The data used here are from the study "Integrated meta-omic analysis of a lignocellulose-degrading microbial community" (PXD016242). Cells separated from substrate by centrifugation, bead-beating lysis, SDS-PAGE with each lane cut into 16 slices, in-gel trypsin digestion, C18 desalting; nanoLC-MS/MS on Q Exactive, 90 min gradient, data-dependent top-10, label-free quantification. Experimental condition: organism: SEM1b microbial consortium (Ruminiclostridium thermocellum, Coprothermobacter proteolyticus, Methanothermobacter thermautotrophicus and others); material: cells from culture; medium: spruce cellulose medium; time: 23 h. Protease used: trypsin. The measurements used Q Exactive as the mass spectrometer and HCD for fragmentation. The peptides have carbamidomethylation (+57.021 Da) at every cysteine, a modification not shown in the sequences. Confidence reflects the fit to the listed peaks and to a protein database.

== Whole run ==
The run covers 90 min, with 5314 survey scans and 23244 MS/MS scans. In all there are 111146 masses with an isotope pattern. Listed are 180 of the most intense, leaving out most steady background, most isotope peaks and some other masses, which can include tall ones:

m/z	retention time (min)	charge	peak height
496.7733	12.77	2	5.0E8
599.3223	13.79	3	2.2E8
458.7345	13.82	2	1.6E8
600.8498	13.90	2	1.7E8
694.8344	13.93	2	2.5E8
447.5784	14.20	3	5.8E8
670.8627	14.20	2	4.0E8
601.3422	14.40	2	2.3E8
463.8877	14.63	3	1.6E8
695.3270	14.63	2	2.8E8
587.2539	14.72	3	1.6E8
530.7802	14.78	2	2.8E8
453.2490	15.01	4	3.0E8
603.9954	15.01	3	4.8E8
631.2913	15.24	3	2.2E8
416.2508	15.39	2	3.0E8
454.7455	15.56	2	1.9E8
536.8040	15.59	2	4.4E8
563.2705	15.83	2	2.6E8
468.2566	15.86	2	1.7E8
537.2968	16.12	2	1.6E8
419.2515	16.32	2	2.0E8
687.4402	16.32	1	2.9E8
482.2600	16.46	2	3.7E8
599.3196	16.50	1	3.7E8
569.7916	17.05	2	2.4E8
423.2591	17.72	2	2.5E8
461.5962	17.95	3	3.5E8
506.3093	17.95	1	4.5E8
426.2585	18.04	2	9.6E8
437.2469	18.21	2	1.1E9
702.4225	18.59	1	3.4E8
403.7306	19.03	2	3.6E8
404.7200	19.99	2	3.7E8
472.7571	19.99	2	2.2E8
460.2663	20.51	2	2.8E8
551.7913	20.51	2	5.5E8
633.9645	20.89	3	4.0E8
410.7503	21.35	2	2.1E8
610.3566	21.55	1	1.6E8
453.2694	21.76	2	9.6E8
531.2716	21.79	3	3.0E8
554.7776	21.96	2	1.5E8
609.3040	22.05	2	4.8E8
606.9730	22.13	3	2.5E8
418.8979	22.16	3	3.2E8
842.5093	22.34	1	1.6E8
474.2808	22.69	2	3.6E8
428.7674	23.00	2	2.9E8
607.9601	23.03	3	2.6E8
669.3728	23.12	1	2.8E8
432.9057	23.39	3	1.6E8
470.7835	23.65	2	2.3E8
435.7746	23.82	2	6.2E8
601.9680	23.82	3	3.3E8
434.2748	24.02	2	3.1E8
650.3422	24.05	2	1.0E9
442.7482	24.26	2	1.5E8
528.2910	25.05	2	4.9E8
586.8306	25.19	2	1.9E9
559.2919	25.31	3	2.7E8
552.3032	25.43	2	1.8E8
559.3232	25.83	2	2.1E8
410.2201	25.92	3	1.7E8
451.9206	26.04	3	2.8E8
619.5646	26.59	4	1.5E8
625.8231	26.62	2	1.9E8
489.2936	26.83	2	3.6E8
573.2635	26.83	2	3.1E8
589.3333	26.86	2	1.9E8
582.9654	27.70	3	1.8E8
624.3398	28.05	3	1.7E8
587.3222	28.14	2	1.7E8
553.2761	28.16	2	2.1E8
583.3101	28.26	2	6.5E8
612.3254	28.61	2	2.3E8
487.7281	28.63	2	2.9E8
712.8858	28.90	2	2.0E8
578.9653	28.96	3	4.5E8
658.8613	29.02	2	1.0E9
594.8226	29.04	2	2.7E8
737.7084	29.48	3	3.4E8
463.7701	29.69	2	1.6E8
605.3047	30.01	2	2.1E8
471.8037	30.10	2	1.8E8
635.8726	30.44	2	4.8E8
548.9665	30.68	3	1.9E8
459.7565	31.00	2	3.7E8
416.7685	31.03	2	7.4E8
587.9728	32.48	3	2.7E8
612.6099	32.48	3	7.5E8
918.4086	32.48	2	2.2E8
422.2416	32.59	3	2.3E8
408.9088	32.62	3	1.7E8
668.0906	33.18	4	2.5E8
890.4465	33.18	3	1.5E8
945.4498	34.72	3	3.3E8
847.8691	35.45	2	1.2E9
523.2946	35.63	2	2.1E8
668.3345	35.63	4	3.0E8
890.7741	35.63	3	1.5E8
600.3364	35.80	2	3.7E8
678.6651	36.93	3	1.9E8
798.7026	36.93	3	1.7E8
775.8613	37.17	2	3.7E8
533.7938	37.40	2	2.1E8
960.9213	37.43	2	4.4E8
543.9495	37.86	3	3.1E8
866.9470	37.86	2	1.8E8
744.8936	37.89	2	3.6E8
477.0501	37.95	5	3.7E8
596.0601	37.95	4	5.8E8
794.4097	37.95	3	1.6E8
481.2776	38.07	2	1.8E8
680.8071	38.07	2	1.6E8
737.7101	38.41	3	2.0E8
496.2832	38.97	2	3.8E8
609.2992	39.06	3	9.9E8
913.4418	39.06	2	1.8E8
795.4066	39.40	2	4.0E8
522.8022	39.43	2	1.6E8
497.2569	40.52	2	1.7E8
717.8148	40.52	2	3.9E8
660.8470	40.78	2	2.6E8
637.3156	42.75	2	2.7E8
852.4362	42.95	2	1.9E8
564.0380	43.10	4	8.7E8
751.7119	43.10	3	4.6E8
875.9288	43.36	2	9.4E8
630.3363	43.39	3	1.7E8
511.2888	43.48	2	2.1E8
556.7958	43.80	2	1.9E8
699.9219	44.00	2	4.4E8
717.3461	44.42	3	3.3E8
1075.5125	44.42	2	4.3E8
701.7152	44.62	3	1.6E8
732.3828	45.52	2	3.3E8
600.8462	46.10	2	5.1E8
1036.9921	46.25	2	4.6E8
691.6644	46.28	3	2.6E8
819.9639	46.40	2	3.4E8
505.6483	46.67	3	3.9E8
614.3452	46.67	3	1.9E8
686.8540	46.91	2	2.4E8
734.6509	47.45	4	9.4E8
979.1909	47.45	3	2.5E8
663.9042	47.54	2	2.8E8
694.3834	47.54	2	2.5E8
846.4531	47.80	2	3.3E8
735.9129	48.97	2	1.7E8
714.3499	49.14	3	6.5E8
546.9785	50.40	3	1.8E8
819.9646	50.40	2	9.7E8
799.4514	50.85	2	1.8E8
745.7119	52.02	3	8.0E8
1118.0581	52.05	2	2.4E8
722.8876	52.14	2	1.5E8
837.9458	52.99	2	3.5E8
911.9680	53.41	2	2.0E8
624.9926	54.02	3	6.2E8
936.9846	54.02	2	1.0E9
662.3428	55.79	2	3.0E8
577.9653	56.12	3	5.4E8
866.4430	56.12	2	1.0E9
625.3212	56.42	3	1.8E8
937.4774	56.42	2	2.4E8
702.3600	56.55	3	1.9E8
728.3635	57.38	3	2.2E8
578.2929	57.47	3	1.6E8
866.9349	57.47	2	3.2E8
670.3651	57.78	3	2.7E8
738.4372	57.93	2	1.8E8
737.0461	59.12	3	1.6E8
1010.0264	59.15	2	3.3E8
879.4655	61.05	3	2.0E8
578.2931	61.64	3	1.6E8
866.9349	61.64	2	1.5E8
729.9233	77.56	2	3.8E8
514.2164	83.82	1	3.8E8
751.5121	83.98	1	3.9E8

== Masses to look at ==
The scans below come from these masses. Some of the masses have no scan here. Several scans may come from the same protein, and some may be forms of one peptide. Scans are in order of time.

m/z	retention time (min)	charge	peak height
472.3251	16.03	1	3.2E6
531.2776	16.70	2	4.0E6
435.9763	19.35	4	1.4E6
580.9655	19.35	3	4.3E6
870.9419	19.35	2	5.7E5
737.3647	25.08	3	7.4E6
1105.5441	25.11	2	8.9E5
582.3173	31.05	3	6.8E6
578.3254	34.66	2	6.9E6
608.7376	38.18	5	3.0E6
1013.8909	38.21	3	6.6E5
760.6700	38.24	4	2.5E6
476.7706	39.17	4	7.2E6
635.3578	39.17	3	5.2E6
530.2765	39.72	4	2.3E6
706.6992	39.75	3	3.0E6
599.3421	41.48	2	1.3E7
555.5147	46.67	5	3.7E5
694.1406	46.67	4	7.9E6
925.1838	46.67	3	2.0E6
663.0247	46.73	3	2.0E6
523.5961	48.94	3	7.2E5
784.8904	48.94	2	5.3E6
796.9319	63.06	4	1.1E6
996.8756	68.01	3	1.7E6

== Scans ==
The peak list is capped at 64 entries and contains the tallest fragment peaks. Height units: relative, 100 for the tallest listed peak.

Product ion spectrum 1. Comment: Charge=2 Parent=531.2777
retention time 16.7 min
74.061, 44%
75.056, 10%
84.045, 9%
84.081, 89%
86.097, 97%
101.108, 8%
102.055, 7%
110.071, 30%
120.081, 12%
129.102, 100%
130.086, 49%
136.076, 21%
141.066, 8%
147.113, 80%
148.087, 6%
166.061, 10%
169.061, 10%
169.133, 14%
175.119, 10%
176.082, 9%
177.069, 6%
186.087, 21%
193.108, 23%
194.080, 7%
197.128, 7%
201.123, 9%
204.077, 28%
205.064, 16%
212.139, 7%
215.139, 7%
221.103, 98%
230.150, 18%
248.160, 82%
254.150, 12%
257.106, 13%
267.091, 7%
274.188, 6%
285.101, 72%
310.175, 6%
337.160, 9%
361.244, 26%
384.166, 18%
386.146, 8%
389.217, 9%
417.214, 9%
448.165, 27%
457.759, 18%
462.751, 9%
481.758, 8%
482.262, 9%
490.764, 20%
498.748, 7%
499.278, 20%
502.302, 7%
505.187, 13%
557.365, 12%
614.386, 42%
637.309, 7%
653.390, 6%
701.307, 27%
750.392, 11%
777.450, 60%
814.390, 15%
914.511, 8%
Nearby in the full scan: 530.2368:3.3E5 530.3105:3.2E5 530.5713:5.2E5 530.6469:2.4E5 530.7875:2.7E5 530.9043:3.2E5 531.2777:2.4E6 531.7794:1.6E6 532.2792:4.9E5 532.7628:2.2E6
Peptide call: M(ox)HYGPVLTK
Posterior probability: 99%
Protein: M18 family aminopeptidase (lap, B5Y7J5, Coprothermobacter proteolyticus)
Fragment assignments: 147.11: y1 | 248.16: y2 | 361.24: y3 | 557.37: y5 | 614.39: y6 | 777.45: y7 | 914.51: y8 | 457.76: y8²⁺ | 285.10: b2 | 448.17: b3 | 505.19: b4 | 701.31: b6 | 814.39: b7 | 129.10: y1-H2O | 130.09: y1-NH3 | 230.15: y2-H2O | 221.10: b2-CH4SO | 267.09: b2-H2O | 384.17: b3-CH4SO | 637.31: b6-CH4SO | 750.39: b7-CH4SO | 257.11: a2 | 499.28: parent-CH4SO²⁺ | 169.13: internal-PV-CO | 197.13: internal-PV | 215.14: internal-LT | 254.15: internal-GPV | 417.21: internal-YGPV | 74.06: imm. T | 84.08: imm. K-NH3 | 86.10: imm. L/I | 101.11: imm. K | 110.07: imm. H | 136.08: imm. Y

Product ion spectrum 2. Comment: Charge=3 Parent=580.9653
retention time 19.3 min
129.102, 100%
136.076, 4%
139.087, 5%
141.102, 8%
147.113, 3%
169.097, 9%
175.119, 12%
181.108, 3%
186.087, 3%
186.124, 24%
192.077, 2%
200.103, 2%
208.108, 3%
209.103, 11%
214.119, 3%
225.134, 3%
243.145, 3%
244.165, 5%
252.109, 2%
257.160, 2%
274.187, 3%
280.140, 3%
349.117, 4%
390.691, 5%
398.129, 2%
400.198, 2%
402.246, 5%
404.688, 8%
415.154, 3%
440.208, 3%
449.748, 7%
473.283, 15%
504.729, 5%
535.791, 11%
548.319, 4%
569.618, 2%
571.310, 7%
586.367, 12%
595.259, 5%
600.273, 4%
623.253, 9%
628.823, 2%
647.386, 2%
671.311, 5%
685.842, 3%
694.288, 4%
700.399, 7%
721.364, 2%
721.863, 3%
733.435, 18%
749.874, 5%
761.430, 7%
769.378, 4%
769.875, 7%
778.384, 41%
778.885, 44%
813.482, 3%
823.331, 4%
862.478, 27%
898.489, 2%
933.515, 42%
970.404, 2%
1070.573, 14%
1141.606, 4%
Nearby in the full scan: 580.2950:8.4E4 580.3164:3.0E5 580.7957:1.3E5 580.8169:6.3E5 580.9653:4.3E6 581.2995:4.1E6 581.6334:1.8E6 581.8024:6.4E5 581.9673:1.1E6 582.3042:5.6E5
Peptide call: GKGGANDAHAEFLAQVR
Posterior probability: 99%
Protein: M18 family aminopeptidase (lap, B5Y7J5, Coprothermobacter proteolyticus)
Fragment assignments: 175.12: y1 | 274.19: y2 | 402.25: y3 | 473.28: y4 | 586.37: y5 | 733.44: y6 | 862.48: y7 | 933.52: y8 | 1070.57: y9 | 535.79: y9²⁺ | 1141.61: y10 | 571.31: y10²⁺ | 628.82: y11²⁺ | 685.84: y12²⁺ | 721.36: y13²⁺ | 749.87: y14²⁺ | 778.38: y15²⁺ | 186.12: b2 | 243.15: b3 | 600.27: b7 | 671.31: b8 | 404.69: b9²⁺ | 440.21: b10²⁺ | 504.73: b11²⁺ | 257.16: y2-NH3 | 769.38: y15-H2O²⁺ | 769.88: y15-NH3²⁺ | 169.10: b2-NH3 | 225.13: b3-H2O | 181.11: internal-AH-CO | 186.09: internal-AN | 200.10: internal-AQ | 209.10: internal-AH | 280.14: internal-AHA | 721.86: y13²⁺ 13C | 778.89: y15²⁺ 13C
Looks chimeric with: VYHNVPLYR (2+), giving 400.20: b3 | 548.32: y4 | 647.39: y5 | 761.43: y6 | 898.49: y7

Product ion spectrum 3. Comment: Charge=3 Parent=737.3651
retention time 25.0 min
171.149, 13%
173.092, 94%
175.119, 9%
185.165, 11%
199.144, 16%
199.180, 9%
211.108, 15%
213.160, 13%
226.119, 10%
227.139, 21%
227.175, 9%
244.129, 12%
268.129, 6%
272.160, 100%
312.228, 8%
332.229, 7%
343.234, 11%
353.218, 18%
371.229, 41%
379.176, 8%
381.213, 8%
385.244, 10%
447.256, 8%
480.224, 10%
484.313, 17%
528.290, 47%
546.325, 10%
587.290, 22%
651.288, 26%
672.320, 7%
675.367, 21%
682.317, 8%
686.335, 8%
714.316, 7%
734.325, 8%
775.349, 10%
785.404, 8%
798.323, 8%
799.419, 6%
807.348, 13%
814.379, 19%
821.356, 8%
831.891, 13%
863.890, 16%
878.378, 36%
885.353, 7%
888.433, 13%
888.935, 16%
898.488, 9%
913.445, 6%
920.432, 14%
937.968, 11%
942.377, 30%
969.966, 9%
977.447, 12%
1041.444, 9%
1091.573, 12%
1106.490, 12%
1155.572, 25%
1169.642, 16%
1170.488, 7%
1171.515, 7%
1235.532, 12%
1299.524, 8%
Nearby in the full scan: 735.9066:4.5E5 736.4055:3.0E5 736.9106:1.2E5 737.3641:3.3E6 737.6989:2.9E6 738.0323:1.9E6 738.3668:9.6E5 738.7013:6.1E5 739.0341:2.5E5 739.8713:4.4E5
Peptide call: TAVVILADKEEVGSM(ox)GNTGM(ox)R
Posterior probability: 99%
Protein: M18 family aminopeptidase (lap, B5Y7J5, Coprothermobacter proteolyticus)
Fragment assignments: 175.12: y1 | 379.18: y3 | 480.22: y4 | 651.29: y6 | 798.32: y7 | 885.35: y8 | 942.38: y9 | 1041.44: y10 | 1170.49: y11 | 1299.52: y12 | 714.32: y13²⁺ | 807.35: y15²⁺ | 863.89: y16²⁺ | 920.43: y17²⁺ | 969.97: y18²⁺ | 173.09: b2 | 272.16: b3 | 371.23: b4 | 484.31: b5 | 1169.64: b11 | 587.29: y6-CH4SO | 734.33: y7-CH4SO | 821.36: y8-CH4SO | 878.38: y9-CH4SO | 977.45: y10-CH4SO | 1106.49: y11-CH4SO | 1235.53: y12-CH4SO | 682.32: y13-CH4SO²⁺ | 775.35: y15-CH4SO²⁺ | 831.89: y16-CH4SO²⁺ | 888.43: y17-CH4SO²⁺ | 937.97: y18-CH4SO²⁺ | 353.22: b4-H2O | 343.23: a4 | 171.15: internal-VV-CO | 185.17: internal-VI-CO | 199.14: internal-VV | 199.18: internal-IL-CO | 213.16: internal-VI | 227.18: internal-IL | 244.13: internal-DK | 312.23: internal-VVI | 888.94: y17-CH4SO²⁺ 13C

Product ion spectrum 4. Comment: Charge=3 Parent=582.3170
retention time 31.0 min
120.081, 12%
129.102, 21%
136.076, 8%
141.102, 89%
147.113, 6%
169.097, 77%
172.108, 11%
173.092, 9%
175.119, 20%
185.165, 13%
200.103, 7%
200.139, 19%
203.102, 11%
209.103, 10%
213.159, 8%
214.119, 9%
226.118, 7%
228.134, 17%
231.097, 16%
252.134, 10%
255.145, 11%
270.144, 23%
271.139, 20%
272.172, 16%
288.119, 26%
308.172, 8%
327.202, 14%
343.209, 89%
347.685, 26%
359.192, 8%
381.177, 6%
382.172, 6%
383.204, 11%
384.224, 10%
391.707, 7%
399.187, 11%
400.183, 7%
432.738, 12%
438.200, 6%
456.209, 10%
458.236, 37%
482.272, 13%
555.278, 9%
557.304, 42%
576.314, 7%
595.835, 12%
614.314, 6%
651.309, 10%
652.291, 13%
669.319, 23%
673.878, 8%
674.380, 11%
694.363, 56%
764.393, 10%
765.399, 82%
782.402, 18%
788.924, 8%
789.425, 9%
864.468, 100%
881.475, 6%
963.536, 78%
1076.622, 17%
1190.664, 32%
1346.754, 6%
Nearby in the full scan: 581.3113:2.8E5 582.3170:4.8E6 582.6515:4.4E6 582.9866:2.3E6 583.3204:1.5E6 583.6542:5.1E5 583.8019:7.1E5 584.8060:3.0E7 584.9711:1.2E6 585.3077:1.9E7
Peptide call: PATEGVNIVVAHVDAPR
Posterior probability: 99%
Protein: M18 family aminopeptidase (lap, B5Y7J5, Coprothermobacter proteolyticus)
Fragment assignments: 175.12: y1 | 272.17: y2 | 343.21: y3 | 172.11: y3²⁺ | 458.24: y4 | 557.30: y5 | 694.36: y6 | 347.69: y6²⁺ | 765.40: y7 | 383.20: y7²⁺ | 864.47: y8 | 432.74: y8²⁺ | 963.54: y9 | 482.27: y9²⁺ | 1076.62: y10 | 1190.66: y11 | 595.84: y11²⁺ | 1346.75: y13 | 673.88: y13²⁺ | 788.92: y15²⁺ | 169.10: b2 | 270.14: b3 | 399.19: b4 | 456.21: b5 | 555.28: b6 | 669.32: b7 | 782.40: b8 | 881.48: b9 | 255.15: y2-NH3 | 252.13: b3-H2O | 381.18: b4-H2O | 438.20: b5-H2O | 651.31: b7-H2O | 652.29: b7-NH3 | 764.39: b8-H2O | 141.10: a2 | 576.31: parent-H2O³⁺ | 173.09: internal-AT | 185.17: internal-IV-CO | 200.14: internal-NI-CO | 203.10: internal-TE-CO | 209.10: internal-AH | 213.16: internal-IV | 214.12: internal-VN | 228.13: internal-NI | 231.10: internal-TE | 271.14: internal-GVN | 288.12: internal-TEG | 308.17: internal-VAH | 327.20: internal-VNI | 384.22: internal-GVNI | 400.18: internal-EGVN | 674.38: y13²⁺ 13C | 789.43: y15²⁺ 13C

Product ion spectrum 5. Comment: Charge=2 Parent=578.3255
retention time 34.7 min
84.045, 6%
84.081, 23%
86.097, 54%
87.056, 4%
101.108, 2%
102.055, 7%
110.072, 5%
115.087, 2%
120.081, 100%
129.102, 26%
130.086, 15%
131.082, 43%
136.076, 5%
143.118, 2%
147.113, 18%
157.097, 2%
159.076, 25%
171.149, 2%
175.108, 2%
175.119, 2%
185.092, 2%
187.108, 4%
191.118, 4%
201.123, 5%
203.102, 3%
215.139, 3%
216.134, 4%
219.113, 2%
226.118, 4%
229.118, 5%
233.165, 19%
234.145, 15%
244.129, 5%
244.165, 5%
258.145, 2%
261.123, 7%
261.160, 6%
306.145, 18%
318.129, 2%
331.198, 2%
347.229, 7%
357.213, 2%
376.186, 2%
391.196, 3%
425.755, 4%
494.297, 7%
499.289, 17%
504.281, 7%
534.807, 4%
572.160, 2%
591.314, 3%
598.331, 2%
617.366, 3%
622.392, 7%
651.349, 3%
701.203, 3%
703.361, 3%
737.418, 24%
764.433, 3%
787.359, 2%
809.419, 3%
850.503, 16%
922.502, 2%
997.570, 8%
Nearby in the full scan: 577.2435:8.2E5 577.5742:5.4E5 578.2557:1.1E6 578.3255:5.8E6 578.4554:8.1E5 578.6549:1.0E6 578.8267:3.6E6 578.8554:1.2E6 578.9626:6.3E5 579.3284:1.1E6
Peptide call: SAFIDKFLSK
Posterior probability: 99%
Protein: M18 family aminopeptidase (lap, B5Y7J5, Coprothermobacter proteolyticus)
Fragment assignments: 147.11: y1 | 234.15: y2 | 347.23: y3 | 494.30: y4 | 622.39: y5 | 737.42: y6 | 850.50: y7 | 425.76: y7²⁺ | 997.57: y8 | 499.29: y8²⁺ | 534.81: y9²⁺ | 159.08: b2 | 306.15: b3 | 809.42: b7 | 922.50: b8 | 129.10: y1-H2O | 130.09: y1-NH3 | 216.13: y2-H2O | 131.08: a2 | 191.12: internal-AF-CO | 201.12: internal-LS | 219.11: internal-AF | 229.12: internal-ID | 233.17: internal-FI-CO | 244.13: internal-DK | 261.16: internal-FI | 357.21: internal-IDK | 376.19: internal-FID | 391.20: internal-DKF | 504.28: internal-FIDK | 84.08: imm. K-NH3 | 86.10: imm. L/I | 101.11: imm. K | 120.08: imm. F

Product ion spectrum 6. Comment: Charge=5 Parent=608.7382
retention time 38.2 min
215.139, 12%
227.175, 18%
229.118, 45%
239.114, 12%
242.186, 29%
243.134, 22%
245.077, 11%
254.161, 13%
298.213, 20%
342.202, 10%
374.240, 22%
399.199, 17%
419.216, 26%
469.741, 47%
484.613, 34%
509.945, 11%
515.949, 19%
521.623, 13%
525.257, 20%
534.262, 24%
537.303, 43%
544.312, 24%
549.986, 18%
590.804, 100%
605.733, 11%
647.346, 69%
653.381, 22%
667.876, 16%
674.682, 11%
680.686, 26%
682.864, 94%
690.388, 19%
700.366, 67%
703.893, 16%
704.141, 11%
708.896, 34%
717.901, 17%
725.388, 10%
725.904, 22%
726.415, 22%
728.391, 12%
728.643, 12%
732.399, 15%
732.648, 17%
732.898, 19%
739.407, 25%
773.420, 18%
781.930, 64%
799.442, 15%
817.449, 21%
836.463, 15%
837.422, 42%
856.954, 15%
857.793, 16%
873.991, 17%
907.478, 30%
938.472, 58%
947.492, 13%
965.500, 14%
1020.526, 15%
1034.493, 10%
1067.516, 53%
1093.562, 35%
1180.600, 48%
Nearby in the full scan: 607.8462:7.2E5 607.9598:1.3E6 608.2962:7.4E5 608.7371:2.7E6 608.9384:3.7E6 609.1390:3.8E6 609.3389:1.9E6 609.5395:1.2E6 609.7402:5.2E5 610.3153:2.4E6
Peptide call: LDLKPRPLKEDEQIAILETHYYGGIK
Posterior probability: 99%
Protein: M18 family aminopeptidase (lap, B5Y7J5, Coprothermobacter proteolyticus)
Fragment assignments: 374.24: y4 | 537.30: y5 | 700.37: y6 | 837.42: y7 | 419.22: y7²⁺ | 938.47: y8 | 469.74: y8²⁺ | 1067.52: y9 | 534.26: y9²⁺ | 1180.60: y10 | 590.80: y10²⁺ | 647.35: y11²⁺ | 682.86: y12²⁺ | 739.41: y13²⁺ | 229.12: b2 | 342.20: b3 | 653.38: b11²⁺ | 717.90: b12²⁺ | 781.93: b13²⁺ | 521.62: b13³⁺ | 873.99: b15²⁺ | 242.19: y2-H2O | 525.26: y9-H2O²⁺ | 708.90: b12-H2O²⁺ | 773.42: b13-NH3²⁺ | 215.14: internal-LE-CO | 227.18: internal-IL | 239.11: internal-TH | 243.13: internal-LE | 245.08: internal-ED | 254.16: internal-PR | 298.21: internal-IAI

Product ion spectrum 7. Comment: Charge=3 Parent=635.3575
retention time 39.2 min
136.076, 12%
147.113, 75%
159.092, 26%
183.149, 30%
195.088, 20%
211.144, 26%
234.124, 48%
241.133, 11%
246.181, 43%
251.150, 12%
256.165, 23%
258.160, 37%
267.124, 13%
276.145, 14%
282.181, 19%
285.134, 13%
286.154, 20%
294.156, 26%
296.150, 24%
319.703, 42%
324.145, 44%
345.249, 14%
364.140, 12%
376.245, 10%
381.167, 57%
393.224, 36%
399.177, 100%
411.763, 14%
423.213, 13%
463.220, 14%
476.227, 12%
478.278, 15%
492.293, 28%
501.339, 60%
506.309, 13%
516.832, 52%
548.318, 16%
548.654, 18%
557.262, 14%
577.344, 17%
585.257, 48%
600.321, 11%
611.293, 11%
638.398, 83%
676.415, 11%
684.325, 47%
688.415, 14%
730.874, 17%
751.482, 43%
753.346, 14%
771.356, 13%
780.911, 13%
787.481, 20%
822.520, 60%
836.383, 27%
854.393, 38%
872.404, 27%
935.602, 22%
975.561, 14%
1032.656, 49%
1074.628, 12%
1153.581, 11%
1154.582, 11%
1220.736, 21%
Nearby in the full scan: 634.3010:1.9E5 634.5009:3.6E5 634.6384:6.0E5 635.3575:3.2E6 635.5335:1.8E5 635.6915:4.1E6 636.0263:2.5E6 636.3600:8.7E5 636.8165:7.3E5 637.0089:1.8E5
Peptide call: NFHWVSTPLALHGVVVK
Posterior probability: 99%
Protein: M18 family aminopeptidase (lap, B5Y7J5, Coprothermobacter proteolyticus)
Fragment assignments: 147.11: y1 | 246.18: y2 | 345.25: y3 | 501.34: y5 | 638.40: y6 | 319.70: y6²⁺ | 751.48: y7 | 376.25: y7²⁺ | 822.52: y8 | 411.76: y8²⁺ | 935.60: y9 | 1032.66: y10 | 516.83: y10²⁺ | 1220.74: y12 | 548.32: y15³⁺ | 399.18: b3 | 585.26: b4 | 684.33: b5 | 771.36: b6 | 872.40: b7 | 1153.58: b10 | 730.87: b13²⁺ | 381.17: b3-H2O | 753.35: b6-H2O | 854.39: b7-H2O | 476.23: b8-H2O²⁺ | 234.12: a2 | 557.26: a4 | 183.15: internal-PL-CO | 195.09: internal-HG | 211.14: internal-PL | 251.15: internal-LH | 256.17: internal-GVV | 258.16: internal-WV-CO | 282.18: internal-PLA | 285.13: internal-FH | 286.15: internal-WV | 294.16: internal-HGV | 296.15: internal-HW-CO | 324.15: internal-HW | 393.22: internal-HGVV | 423.21: internal-HWV | 159.09: imm. W | 548.65: y15³⁺ 13C | 1154.58: b10 13C

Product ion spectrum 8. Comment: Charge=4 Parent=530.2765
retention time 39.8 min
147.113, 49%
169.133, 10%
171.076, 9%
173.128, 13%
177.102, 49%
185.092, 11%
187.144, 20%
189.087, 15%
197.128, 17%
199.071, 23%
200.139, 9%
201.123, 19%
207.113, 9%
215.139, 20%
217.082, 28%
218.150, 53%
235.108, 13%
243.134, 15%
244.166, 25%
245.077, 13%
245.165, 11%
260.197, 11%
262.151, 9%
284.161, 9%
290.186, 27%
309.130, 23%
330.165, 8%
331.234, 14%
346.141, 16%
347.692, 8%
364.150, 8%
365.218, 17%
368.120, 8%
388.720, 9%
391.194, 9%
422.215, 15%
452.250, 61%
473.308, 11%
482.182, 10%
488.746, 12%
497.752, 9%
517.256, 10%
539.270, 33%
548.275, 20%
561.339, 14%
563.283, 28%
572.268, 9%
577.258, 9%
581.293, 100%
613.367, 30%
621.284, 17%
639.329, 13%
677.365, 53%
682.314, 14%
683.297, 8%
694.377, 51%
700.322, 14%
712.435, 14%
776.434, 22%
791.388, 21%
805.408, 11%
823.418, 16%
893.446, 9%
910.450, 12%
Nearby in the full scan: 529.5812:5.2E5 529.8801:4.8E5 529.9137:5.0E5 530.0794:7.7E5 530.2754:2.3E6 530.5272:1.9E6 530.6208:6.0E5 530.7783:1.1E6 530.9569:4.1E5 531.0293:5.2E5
Peptide call: NGHLKVDETTLSEIESFAK
Posterior probability: 99%
Protein: M18 family aminopeptidase (lap, B5Y7J5, Coprothermobacter proteolyticus)
Fragment assignments: 147.11: y1 | 218.15: y2 | 365.22: y3 | 452.25: y4 | 581.29: y5 | 694.38: y6 | 347.69: y6²⁺ | 823.42: y7 | 910.45: y8 | 309.13: b3 | 422.22: b4 | 893.45: b8 | 497.75: b9²⁺ | 548.28: b10²⁺ | 200.14: y2-H2O | 201.12: y2-NH3 | 563.28: y5-H2O | 805.41: y7-H2O | 488.75: b9-H2O²⁺ | 539.27: b10-H2O²⁺ | 639.33: b12-H2O²⁺ | 187.14: internal-TL-CO | 189.09: internal-SE-CO | 197.13: internal-TL-H2O | 199.07: internal-SE-H2O | 207.11: internal-SF-CO | 215.14: internal-TL | 217.08: internal-SE | 235.11: internal-SF | 243.13: internal-EI | 245.08: internal-DE | 330.17: internal-LSE | 346.14: internal-ESF-H2O | 364.15: internal-ESF

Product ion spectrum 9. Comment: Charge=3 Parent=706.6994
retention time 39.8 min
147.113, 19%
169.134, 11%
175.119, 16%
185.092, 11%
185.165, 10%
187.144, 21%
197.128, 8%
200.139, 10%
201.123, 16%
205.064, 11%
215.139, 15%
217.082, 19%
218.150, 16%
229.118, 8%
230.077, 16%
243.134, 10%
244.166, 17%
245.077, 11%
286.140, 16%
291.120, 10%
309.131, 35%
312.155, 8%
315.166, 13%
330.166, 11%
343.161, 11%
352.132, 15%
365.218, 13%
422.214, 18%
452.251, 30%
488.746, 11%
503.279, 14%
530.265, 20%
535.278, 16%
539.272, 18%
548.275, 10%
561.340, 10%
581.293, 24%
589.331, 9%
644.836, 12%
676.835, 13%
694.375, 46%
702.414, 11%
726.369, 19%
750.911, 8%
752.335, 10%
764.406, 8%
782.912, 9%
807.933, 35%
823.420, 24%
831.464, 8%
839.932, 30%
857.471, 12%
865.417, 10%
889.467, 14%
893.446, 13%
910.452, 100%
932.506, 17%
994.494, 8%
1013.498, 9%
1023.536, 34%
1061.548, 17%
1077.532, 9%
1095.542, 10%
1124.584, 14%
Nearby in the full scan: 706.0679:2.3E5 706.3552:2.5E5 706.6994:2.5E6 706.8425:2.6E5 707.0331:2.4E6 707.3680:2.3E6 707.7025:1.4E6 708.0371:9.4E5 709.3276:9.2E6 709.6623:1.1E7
Same neutral mass as scan 8, at another charge and at about the same time. The peaks in common include scan 8's y1, y2, y3, y4, y5, y6, y7 and y8.
Peptide call: NGHLKVDETTLSEIESFAK
Posterior probability: 99%
Protein: M18 family aminopeptidase (lap, B5Y7J5, Coprothermobacter proteolyticus)
Fragment assignments: 147.11: y1 | 218.15: y2 | 365.22: y3 | 452.25: y4 | 581.29: y5 | 694.38: y6 | 823.42: y7 | 910.45: y8 | 1023.54: y9 | 1124.58: y10 | 309.13: b3 | 422.21: b4 | 764.41: b7 | 893.45: b8 | 994.49: b9 | 1095.54: b10 | 548.28: b10²⁺ | 200.14: y2-H2O | 201.12: y2-NH3 | 839.93: y15-H2O²⁺ | 291.12: b3-H2O | 488.75: b9-H2O²⁺ | 1077.53: b10-H2O | 539.27: b10-H2O²⁺ | 187.14: internal-TL-CO | 197.13: internal-TL-H2O | 215.14: internal-TL | 217.08: internal-SE | 243.13: internal-EI | 245.08: internal-DE | 312.16: internal-LSE-H2O | 330.17: internal-LSE
Looks chimeric with: IGDLFITATGCSR (2+), giving 175.12: y1 | 286.14: b3 | 752.34: y7 | 831.46: b8 | 865.42: y8 | 932.51: b9

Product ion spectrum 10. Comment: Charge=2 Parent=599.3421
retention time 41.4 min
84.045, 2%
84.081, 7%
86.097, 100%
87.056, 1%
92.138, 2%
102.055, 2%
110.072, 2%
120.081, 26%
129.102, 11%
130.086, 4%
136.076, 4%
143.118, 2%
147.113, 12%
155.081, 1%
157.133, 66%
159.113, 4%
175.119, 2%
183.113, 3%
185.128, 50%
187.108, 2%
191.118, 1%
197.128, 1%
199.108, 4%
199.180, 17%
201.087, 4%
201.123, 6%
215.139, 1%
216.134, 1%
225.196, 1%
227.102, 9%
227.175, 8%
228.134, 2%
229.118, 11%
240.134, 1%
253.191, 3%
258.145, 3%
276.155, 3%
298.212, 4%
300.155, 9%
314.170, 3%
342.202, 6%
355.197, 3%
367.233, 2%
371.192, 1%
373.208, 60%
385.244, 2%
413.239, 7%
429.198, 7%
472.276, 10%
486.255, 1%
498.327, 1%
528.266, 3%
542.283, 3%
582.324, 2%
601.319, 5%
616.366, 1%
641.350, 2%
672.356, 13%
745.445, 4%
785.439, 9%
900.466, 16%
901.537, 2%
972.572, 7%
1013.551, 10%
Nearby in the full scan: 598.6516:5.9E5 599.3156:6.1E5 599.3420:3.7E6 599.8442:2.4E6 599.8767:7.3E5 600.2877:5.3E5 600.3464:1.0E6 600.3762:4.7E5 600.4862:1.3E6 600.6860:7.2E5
Peptide call: ALLDLAEVPEK
Posterior probability: 99%
Protein: M18 family aminopeptidase (lap, B5Y7J5, Coprothermobacter proteolyticus)
Fragment assignments: 147.11: y1 | 276.16: y2 | 373.21: y3 | 472.28: y4 | 601.32: y5 | 672.36: y6 | 785.44: y7 | 900.47: y8 | 1013.55: y9 | 185.13: b2 | 298.21: b3 | 413.24: b4 | 129.10: y1-H2O | 130.09: y1-NH3 | 258.15: y2-H2O | 355.20: y3-H2O | 157.13: a2 | 385.24: a4 | 197.13: internal-VP | 199.11: internal-PE-CO | 199.18: internal-LL-CO | 201.09: internal-AE | 201.12: internal-LD-CO | 227.10: internal-PE | 227.18: internal-LL | 229.12: internal-LD | 300.16: internal-DLA | 314.17: internal-LAE | 342.20: internal-LLD | 429.20: internal-DLAE | 84.05: imm. E-H2O | 84.08: imm. K-NH3 | 86.10: imm. L/I | 102.06: imm. E

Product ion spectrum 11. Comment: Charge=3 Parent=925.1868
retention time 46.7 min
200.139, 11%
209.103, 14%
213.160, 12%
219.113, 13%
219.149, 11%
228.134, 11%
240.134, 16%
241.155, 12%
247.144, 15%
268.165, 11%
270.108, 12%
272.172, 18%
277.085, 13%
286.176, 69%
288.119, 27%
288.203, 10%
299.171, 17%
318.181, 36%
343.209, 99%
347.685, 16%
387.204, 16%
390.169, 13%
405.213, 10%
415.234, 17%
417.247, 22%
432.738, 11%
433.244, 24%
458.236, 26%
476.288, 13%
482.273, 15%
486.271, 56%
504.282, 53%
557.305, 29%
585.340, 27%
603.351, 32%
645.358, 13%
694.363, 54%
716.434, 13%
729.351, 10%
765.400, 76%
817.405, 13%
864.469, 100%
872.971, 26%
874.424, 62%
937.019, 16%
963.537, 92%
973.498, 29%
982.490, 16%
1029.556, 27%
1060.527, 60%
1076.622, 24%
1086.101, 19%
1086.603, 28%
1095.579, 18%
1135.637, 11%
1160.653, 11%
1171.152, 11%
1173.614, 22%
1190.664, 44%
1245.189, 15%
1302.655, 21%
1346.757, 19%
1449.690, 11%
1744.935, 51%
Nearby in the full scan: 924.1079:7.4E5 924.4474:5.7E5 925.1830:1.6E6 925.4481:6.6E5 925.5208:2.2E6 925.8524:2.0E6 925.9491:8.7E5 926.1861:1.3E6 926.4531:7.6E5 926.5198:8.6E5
Relative to scan 4, the neutral mass is about 1028.61 Da heavier. The peaks in common include that scan's y7, y8, y8²⁺, y9, y9²⁺, y10, y11 and y13.
Peptide call: SVVFAVLGQKPATEGVNIVVAHVDAPR
Posterior probability: 99%
Protein: M18 family aminopeptidase (lap, B5Y7J5, Coprothermobacter proteolyticus)
Fragment assignments: 272.17: y2 | 343.21: y3 | 458.24: y4 | 557.31: y5 | 694.36: y6 | 347.69: y6²⁺ | 765.40: y7 | 864.47: y8 | 432.74: y8²⁺ | 963.54: y9 | 482.27: y9²⁺ | 1076.62: y10 | 1190.66: y11 | 1346.76: y13 | 1744.94: y17 | 872.97: y17²⁺ | 937.02: y18²⁺ | 1029.56: y20²⁺ | 1086.10: y21²⁺ | 1135.64: y22²⁺ | 1171.15: y23²⁺ | 286.18: b3 | 433.24: b4 | 504.28: b5 | 603.35: b6 | 716.43: b7 | 268.17: b3-H2O | 415.23: b4-H2O | 486.27: b5-H2O | 585.34: b6-H2O | 476.29: a5 | 200.14: internal-NI-CO | 209.10: internal-AH | 213.16: internal-VL | 219.11: internal-FA | 219.15: internal-VF-CO | 228.13: internal-NI | 247.14: internal-VF | 270.11: internal-TEG-H2O | 288.12: internal-TEG | 299.17: internal-LGQ | 318.18: internal-VFA | 417.25: internal-VVFA | 1086.60: y21²⁺ 13C

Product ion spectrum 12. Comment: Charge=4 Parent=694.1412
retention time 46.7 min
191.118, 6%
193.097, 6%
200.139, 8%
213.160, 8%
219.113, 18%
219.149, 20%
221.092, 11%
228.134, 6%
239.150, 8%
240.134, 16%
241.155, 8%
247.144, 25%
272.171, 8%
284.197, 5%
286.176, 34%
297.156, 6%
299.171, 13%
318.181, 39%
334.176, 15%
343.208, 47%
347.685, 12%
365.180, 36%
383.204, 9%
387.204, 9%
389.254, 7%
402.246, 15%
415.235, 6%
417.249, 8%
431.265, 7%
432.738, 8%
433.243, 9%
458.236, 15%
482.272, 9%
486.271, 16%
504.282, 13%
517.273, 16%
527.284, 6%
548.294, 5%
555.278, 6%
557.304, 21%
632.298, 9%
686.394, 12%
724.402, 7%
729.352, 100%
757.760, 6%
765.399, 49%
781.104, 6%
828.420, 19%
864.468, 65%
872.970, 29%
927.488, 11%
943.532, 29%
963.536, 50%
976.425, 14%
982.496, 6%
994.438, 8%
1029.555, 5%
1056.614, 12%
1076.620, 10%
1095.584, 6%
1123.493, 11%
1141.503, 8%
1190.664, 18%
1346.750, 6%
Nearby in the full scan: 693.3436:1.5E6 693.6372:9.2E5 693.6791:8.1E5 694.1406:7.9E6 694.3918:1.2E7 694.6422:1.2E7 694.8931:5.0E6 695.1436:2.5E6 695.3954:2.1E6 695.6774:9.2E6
Same neutral mass as scan 11, at another charge and at about the same time. Shared peaks include that scan's y8²⁺, y9, y9²⁺, y10, y11, y13, y17²⁺ and y20²⁺.
Peptide call: SVVFAVLGQKPATEGVNIVVAHVDAPR
Posterior probability: 99%
Protein: M18 family aminopeptidase (lap, B5Y7J5, Coprothermobacter proteolyticus)
Fragment assignments: 272.17: y2 | 343.21: y3 | 458.24: y4 | 557.30: y5 | 347.69: y6²⁺ | 765.40: y7 | 383.20: y7²⁺ | 864.47: y8 | 432.74: y8²⁺ | 963.54: y9 | 482.27: y9²⁺ | 1076.62: y10 | 1190.66: y11 | 1346.75: y13 | 872.97: y17²⁺ | 1029.56: y20²⁺ | 724.40: y21³⁺ | 781.10: y23³⁺ | 286.18: b3 | 433.24: b4 | 504.28: b5 | 415.24: b4-H2O | 486.27: b5-H2O | 191.12: internal-FA-CO | 200.14: internal-NI-CO | 213.16: internal-VL | 219.11: internal-FA | 219.15: internal-VF-CO | 228.13: internal-NI | 247.14: internal-VF | 284.20: internal-AVL | 299.17: internal-LGQ | 318.18: internal-VFA | 417.25: internal-VVFA | 431.27: internal-FAVL | 555.28: internal-PATEGV

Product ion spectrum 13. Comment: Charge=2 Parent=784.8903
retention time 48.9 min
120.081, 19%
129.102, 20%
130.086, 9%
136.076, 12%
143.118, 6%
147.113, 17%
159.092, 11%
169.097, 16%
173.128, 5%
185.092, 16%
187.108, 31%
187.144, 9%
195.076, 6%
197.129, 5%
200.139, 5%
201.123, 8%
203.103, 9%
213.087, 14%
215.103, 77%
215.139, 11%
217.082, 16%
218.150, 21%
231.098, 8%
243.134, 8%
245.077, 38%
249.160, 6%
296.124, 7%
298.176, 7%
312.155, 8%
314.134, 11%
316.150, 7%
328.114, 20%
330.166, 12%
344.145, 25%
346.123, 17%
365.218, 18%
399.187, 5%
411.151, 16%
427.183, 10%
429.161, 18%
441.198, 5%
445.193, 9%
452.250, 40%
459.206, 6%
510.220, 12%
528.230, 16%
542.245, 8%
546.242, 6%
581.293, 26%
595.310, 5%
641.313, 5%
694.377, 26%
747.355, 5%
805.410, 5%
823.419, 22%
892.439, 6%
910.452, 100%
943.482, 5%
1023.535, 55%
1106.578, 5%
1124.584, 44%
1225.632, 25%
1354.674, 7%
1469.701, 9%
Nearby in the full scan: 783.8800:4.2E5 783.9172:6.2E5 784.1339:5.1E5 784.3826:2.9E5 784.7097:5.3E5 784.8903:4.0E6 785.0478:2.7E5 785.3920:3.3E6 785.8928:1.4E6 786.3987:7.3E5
Relative to scan 9, this peptide measures about 549.31 Da lighter. Recurring here: scan 9's y3, y4, y5, y6, y7, y8, y9 and y10. Shifted by that mass: scan 9's b8 to 344.15 (b3 here), b9 to 445.19 (b4 here), b10 to 546.24 (b5 here).
Peptide call: VDETTLSEIESFAK
Posterior probability: 99%
Protein: M18 family aminopeptidase (lap, B5Y7J5, Coprothermobacter proteolyticus)
Fragment assignments: 147.11: y1 | 218.15: y2 | 365.22: y3 | 452.25: y4 | 581.29: y5 | 694.38: y6 | 823.42: y7 | 910.45: y8 | 1023.54: y9 | 1124.58: y10 | 1225.63: y11 | 1354.67: y12 | 1469.70: y13 | 215.10: b2 | 344.15: b3 | 445.19: b4 | 546.24: b5 | 129.10: y1-H2O | 130.09: y1-NH3 | 200.14: y2-H2O | 201.12: y2-NH3 | 805.41: y7-H2O | 892.44: y8-H2O | 1106.58: y10-H2O | 427.18: b4-H2O | 528.23: b5-H2O | 641.31: b6-H2O | 187.11: a2 | 316.15: a3 | 185.09: internal-TT-H2O | 187.14: internal-TL-CO | 197.13: internal-TL-H2O | 203.10: internal-TT | 213.09: internal-ET-H2O | 215.14: internal-TL | 217.08: internal-SE | 231.10: internal-ET | 243.13: internal-EI | 245.08: internal-DE | 312.16: internal-LSE-H2O | 328.11: internal-DET-H2O | 330.17: internal-LSE | 346.12: internal-DET | 459.21: internal-SEIE | 120.08: imm. F

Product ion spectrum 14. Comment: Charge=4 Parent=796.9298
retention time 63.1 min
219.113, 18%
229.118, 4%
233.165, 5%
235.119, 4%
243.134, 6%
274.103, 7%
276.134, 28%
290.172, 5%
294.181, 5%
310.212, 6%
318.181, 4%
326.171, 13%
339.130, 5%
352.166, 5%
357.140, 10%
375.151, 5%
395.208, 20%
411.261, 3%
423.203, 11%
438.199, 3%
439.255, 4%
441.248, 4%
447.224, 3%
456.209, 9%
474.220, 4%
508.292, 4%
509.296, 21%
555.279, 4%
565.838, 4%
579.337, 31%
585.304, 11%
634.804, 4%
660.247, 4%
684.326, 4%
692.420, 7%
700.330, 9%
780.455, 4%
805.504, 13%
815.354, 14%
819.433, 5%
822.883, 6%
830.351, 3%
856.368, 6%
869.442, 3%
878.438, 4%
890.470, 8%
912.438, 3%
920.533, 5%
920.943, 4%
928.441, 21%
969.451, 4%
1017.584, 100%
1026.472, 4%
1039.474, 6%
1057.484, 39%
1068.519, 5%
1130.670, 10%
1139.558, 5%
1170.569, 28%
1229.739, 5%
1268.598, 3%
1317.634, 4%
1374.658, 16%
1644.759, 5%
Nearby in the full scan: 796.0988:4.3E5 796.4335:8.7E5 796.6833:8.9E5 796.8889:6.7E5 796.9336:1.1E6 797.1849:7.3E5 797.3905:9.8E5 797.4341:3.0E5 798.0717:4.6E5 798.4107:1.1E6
Peptide call: TDGTVVEIAVGDKDEDPVLVIPDILPHLGR with an M+2 precursor
Posterior probability: 90%
Protein: M18 family aminopeptidase (lap, B5Y7J5, Coprothermobacter proteolyticus)
Fragment assignments: 579.34: y5 | 290.17: y5²⁺ | 692.42: y6 | 805.50: y7 | 920.53: y8 | 1017.58: y9 | 509.30: y9²⁺ | 1130.67: y10 | 565.84: y10²⁺ | 1229.74: y11 | 274.10: b3 | 375.15: b4 | 474.22: b5 | 1644.76: b16 | 822.88: b16²⁺ | 920.94: b18²⁺ | 357.14: b4-H2O | 456.21: b5-H2O | 555.28: b6-H2O | 684.33: b7-H2O | 1139.56: b12-H2O | 912.44: b18-NH3²⁺ | 229.12: internal-VE | 235.12: internal-PH | 243.13: internal-EI | 310.21: internal-PVL | 326.17: internal-IPD | 439.26: internal-IPDI

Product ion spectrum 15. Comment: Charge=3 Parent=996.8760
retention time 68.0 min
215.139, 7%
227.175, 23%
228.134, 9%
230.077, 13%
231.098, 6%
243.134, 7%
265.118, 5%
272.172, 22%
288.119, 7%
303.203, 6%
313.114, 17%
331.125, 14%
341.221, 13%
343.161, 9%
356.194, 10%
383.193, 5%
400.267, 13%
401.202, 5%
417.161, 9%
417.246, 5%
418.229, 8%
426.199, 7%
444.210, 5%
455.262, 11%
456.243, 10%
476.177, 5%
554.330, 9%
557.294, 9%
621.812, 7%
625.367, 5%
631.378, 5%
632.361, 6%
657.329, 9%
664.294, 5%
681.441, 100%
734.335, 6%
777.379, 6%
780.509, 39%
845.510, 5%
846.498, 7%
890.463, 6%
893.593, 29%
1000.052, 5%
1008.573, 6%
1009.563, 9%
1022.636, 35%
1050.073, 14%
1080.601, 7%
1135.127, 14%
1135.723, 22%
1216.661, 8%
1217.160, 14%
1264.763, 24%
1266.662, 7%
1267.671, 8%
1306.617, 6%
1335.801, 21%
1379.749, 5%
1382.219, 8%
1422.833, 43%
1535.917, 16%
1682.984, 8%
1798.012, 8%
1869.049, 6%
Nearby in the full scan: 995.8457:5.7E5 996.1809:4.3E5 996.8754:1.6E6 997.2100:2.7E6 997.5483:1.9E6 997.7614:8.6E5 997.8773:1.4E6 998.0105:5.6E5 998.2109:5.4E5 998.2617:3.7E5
Peptide call: LLNDTYGITEADFLSAELE(me)VVPALKPR
Posterior probability: 30%
Also possible: none of these 70%
Protein: M18 family aminopeptidase (lap, B5Y7J5, Coprothermobacter proteolyticus), if the peptide is right
Fragment assignments: 272.17: y2 | 400.27: y3 | 681.44: y6 | 780.51: y7 | 1022.64: y9 | 1135.72: y10 | 1264.76: y11 | 1335.80: y12 | 1422.83: y13 | 1535.92: y14 | 1682.98: y15 | 1798.01: y16 | 1869.05: y17 | 1050.07: y19²⁺ | 1135.13: y21²⁺ | 1216.66: y22²⁺ | 227.18: b2 | 341.22: b3 | 456.24: b4 | 557.29: b5 | 777.38: b7 | 890.46: b8 | 1306.62: b12 | 215.14: internal-IT | 228.13: internal-LN | 230.08: internal-ND | 231.10: internal-TE | 243.13: internal-EL | 265.12: internal-TY | 288.12: internal-SAE | 313.11: internal-NDT-H2O | 331.13: internal-NDT | 343.16: internal-LND | 401.20: internal-GITE | 417.16: internal-TEAD | 444.21: internal-LNDT | 1217.16: y22²⁺ 13C

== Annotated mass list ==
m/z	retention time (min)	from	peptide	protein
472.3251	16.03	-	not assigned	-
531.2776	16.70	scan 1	M(ox)HYGPVLTK	lap
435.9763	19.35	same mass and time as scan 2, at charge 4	GKGGANDAHAEFLAQVR	lap
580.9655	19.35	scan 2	GKGGANDAHAEFLAQVR	lap
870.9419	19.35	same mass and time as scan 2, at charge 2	GKGGANDAHAEFLAQVR	lap
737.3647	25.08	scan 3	TAVVILADKEEVGSM(ox)GNTGM(ox)R	lap
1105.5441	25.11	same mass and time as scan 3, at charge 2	TAVVILADKEEVGSM(ox)GNTGM(ox)R	lap
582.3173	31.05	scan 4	PATEGVNIVVAHVDAPR	lap
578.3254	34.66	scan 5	SAFIDKFLSK	lap
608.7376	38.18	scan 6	LDLKPRPLKEDEQIAILETHYYGGIK	lap
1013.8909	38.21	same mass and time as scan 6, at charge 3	LDLKPRPLKEDEQIAILETHYYGGIK	lap
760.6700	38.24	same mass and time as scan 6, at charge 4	LDLKPRPLKEDEQIAILETHYYGGIK	lap
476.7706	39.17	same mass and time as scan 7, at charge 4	NFHWVSTPLALHGVVVK	lap
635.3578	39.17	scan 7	NFHWVSTPLALHGVVVK	lap
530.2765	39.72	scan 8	NGHLKVDETTLSEIESFAK	lap
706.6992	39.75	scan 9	NGHLKVDETTLSEIESFAK	lap
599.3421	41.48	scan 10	ALLDLAEVPEK	lap
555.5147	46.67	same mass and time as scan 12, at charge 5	SVVFAVLGQKPATEGVNIVVAHVDAPR	lap
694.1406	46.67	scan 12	SVVFAVLGQKPATEGVNIVVAHVDAPR	lap
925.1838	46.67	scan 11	SVVFAVLGQKPATEGVNIVVAHVDAPR	lap
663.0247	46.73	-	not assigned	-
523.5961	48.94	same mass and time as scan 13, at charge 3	VDETTLSEIESFAK	lap
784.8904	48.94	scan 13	VDETTLSEIESFAK	lap
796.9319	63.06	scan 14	TDGTVVEIAVGDKDEDPVLVIPDILPHLGR with an M+2 precursor	lap
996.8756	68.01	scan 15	LLNDTYGITEADFLSAELE(me)VVPALKPR (only a guess)	lap, if the peptide is right

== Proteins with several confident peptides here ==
- Scans 1, 2, 3, 4, 5, 6, 7, 8, 9, 10, 11, 12, 13 and 14: 12 peptides of M18 family aminopeptidase (lap, B5Y7J5, Coprothermobacter proteolyticus). These scans cover residues 6-24, 76-175, 268-309, 357-365 and 371-387 of its 461 residues. Scan 15 may belong here too.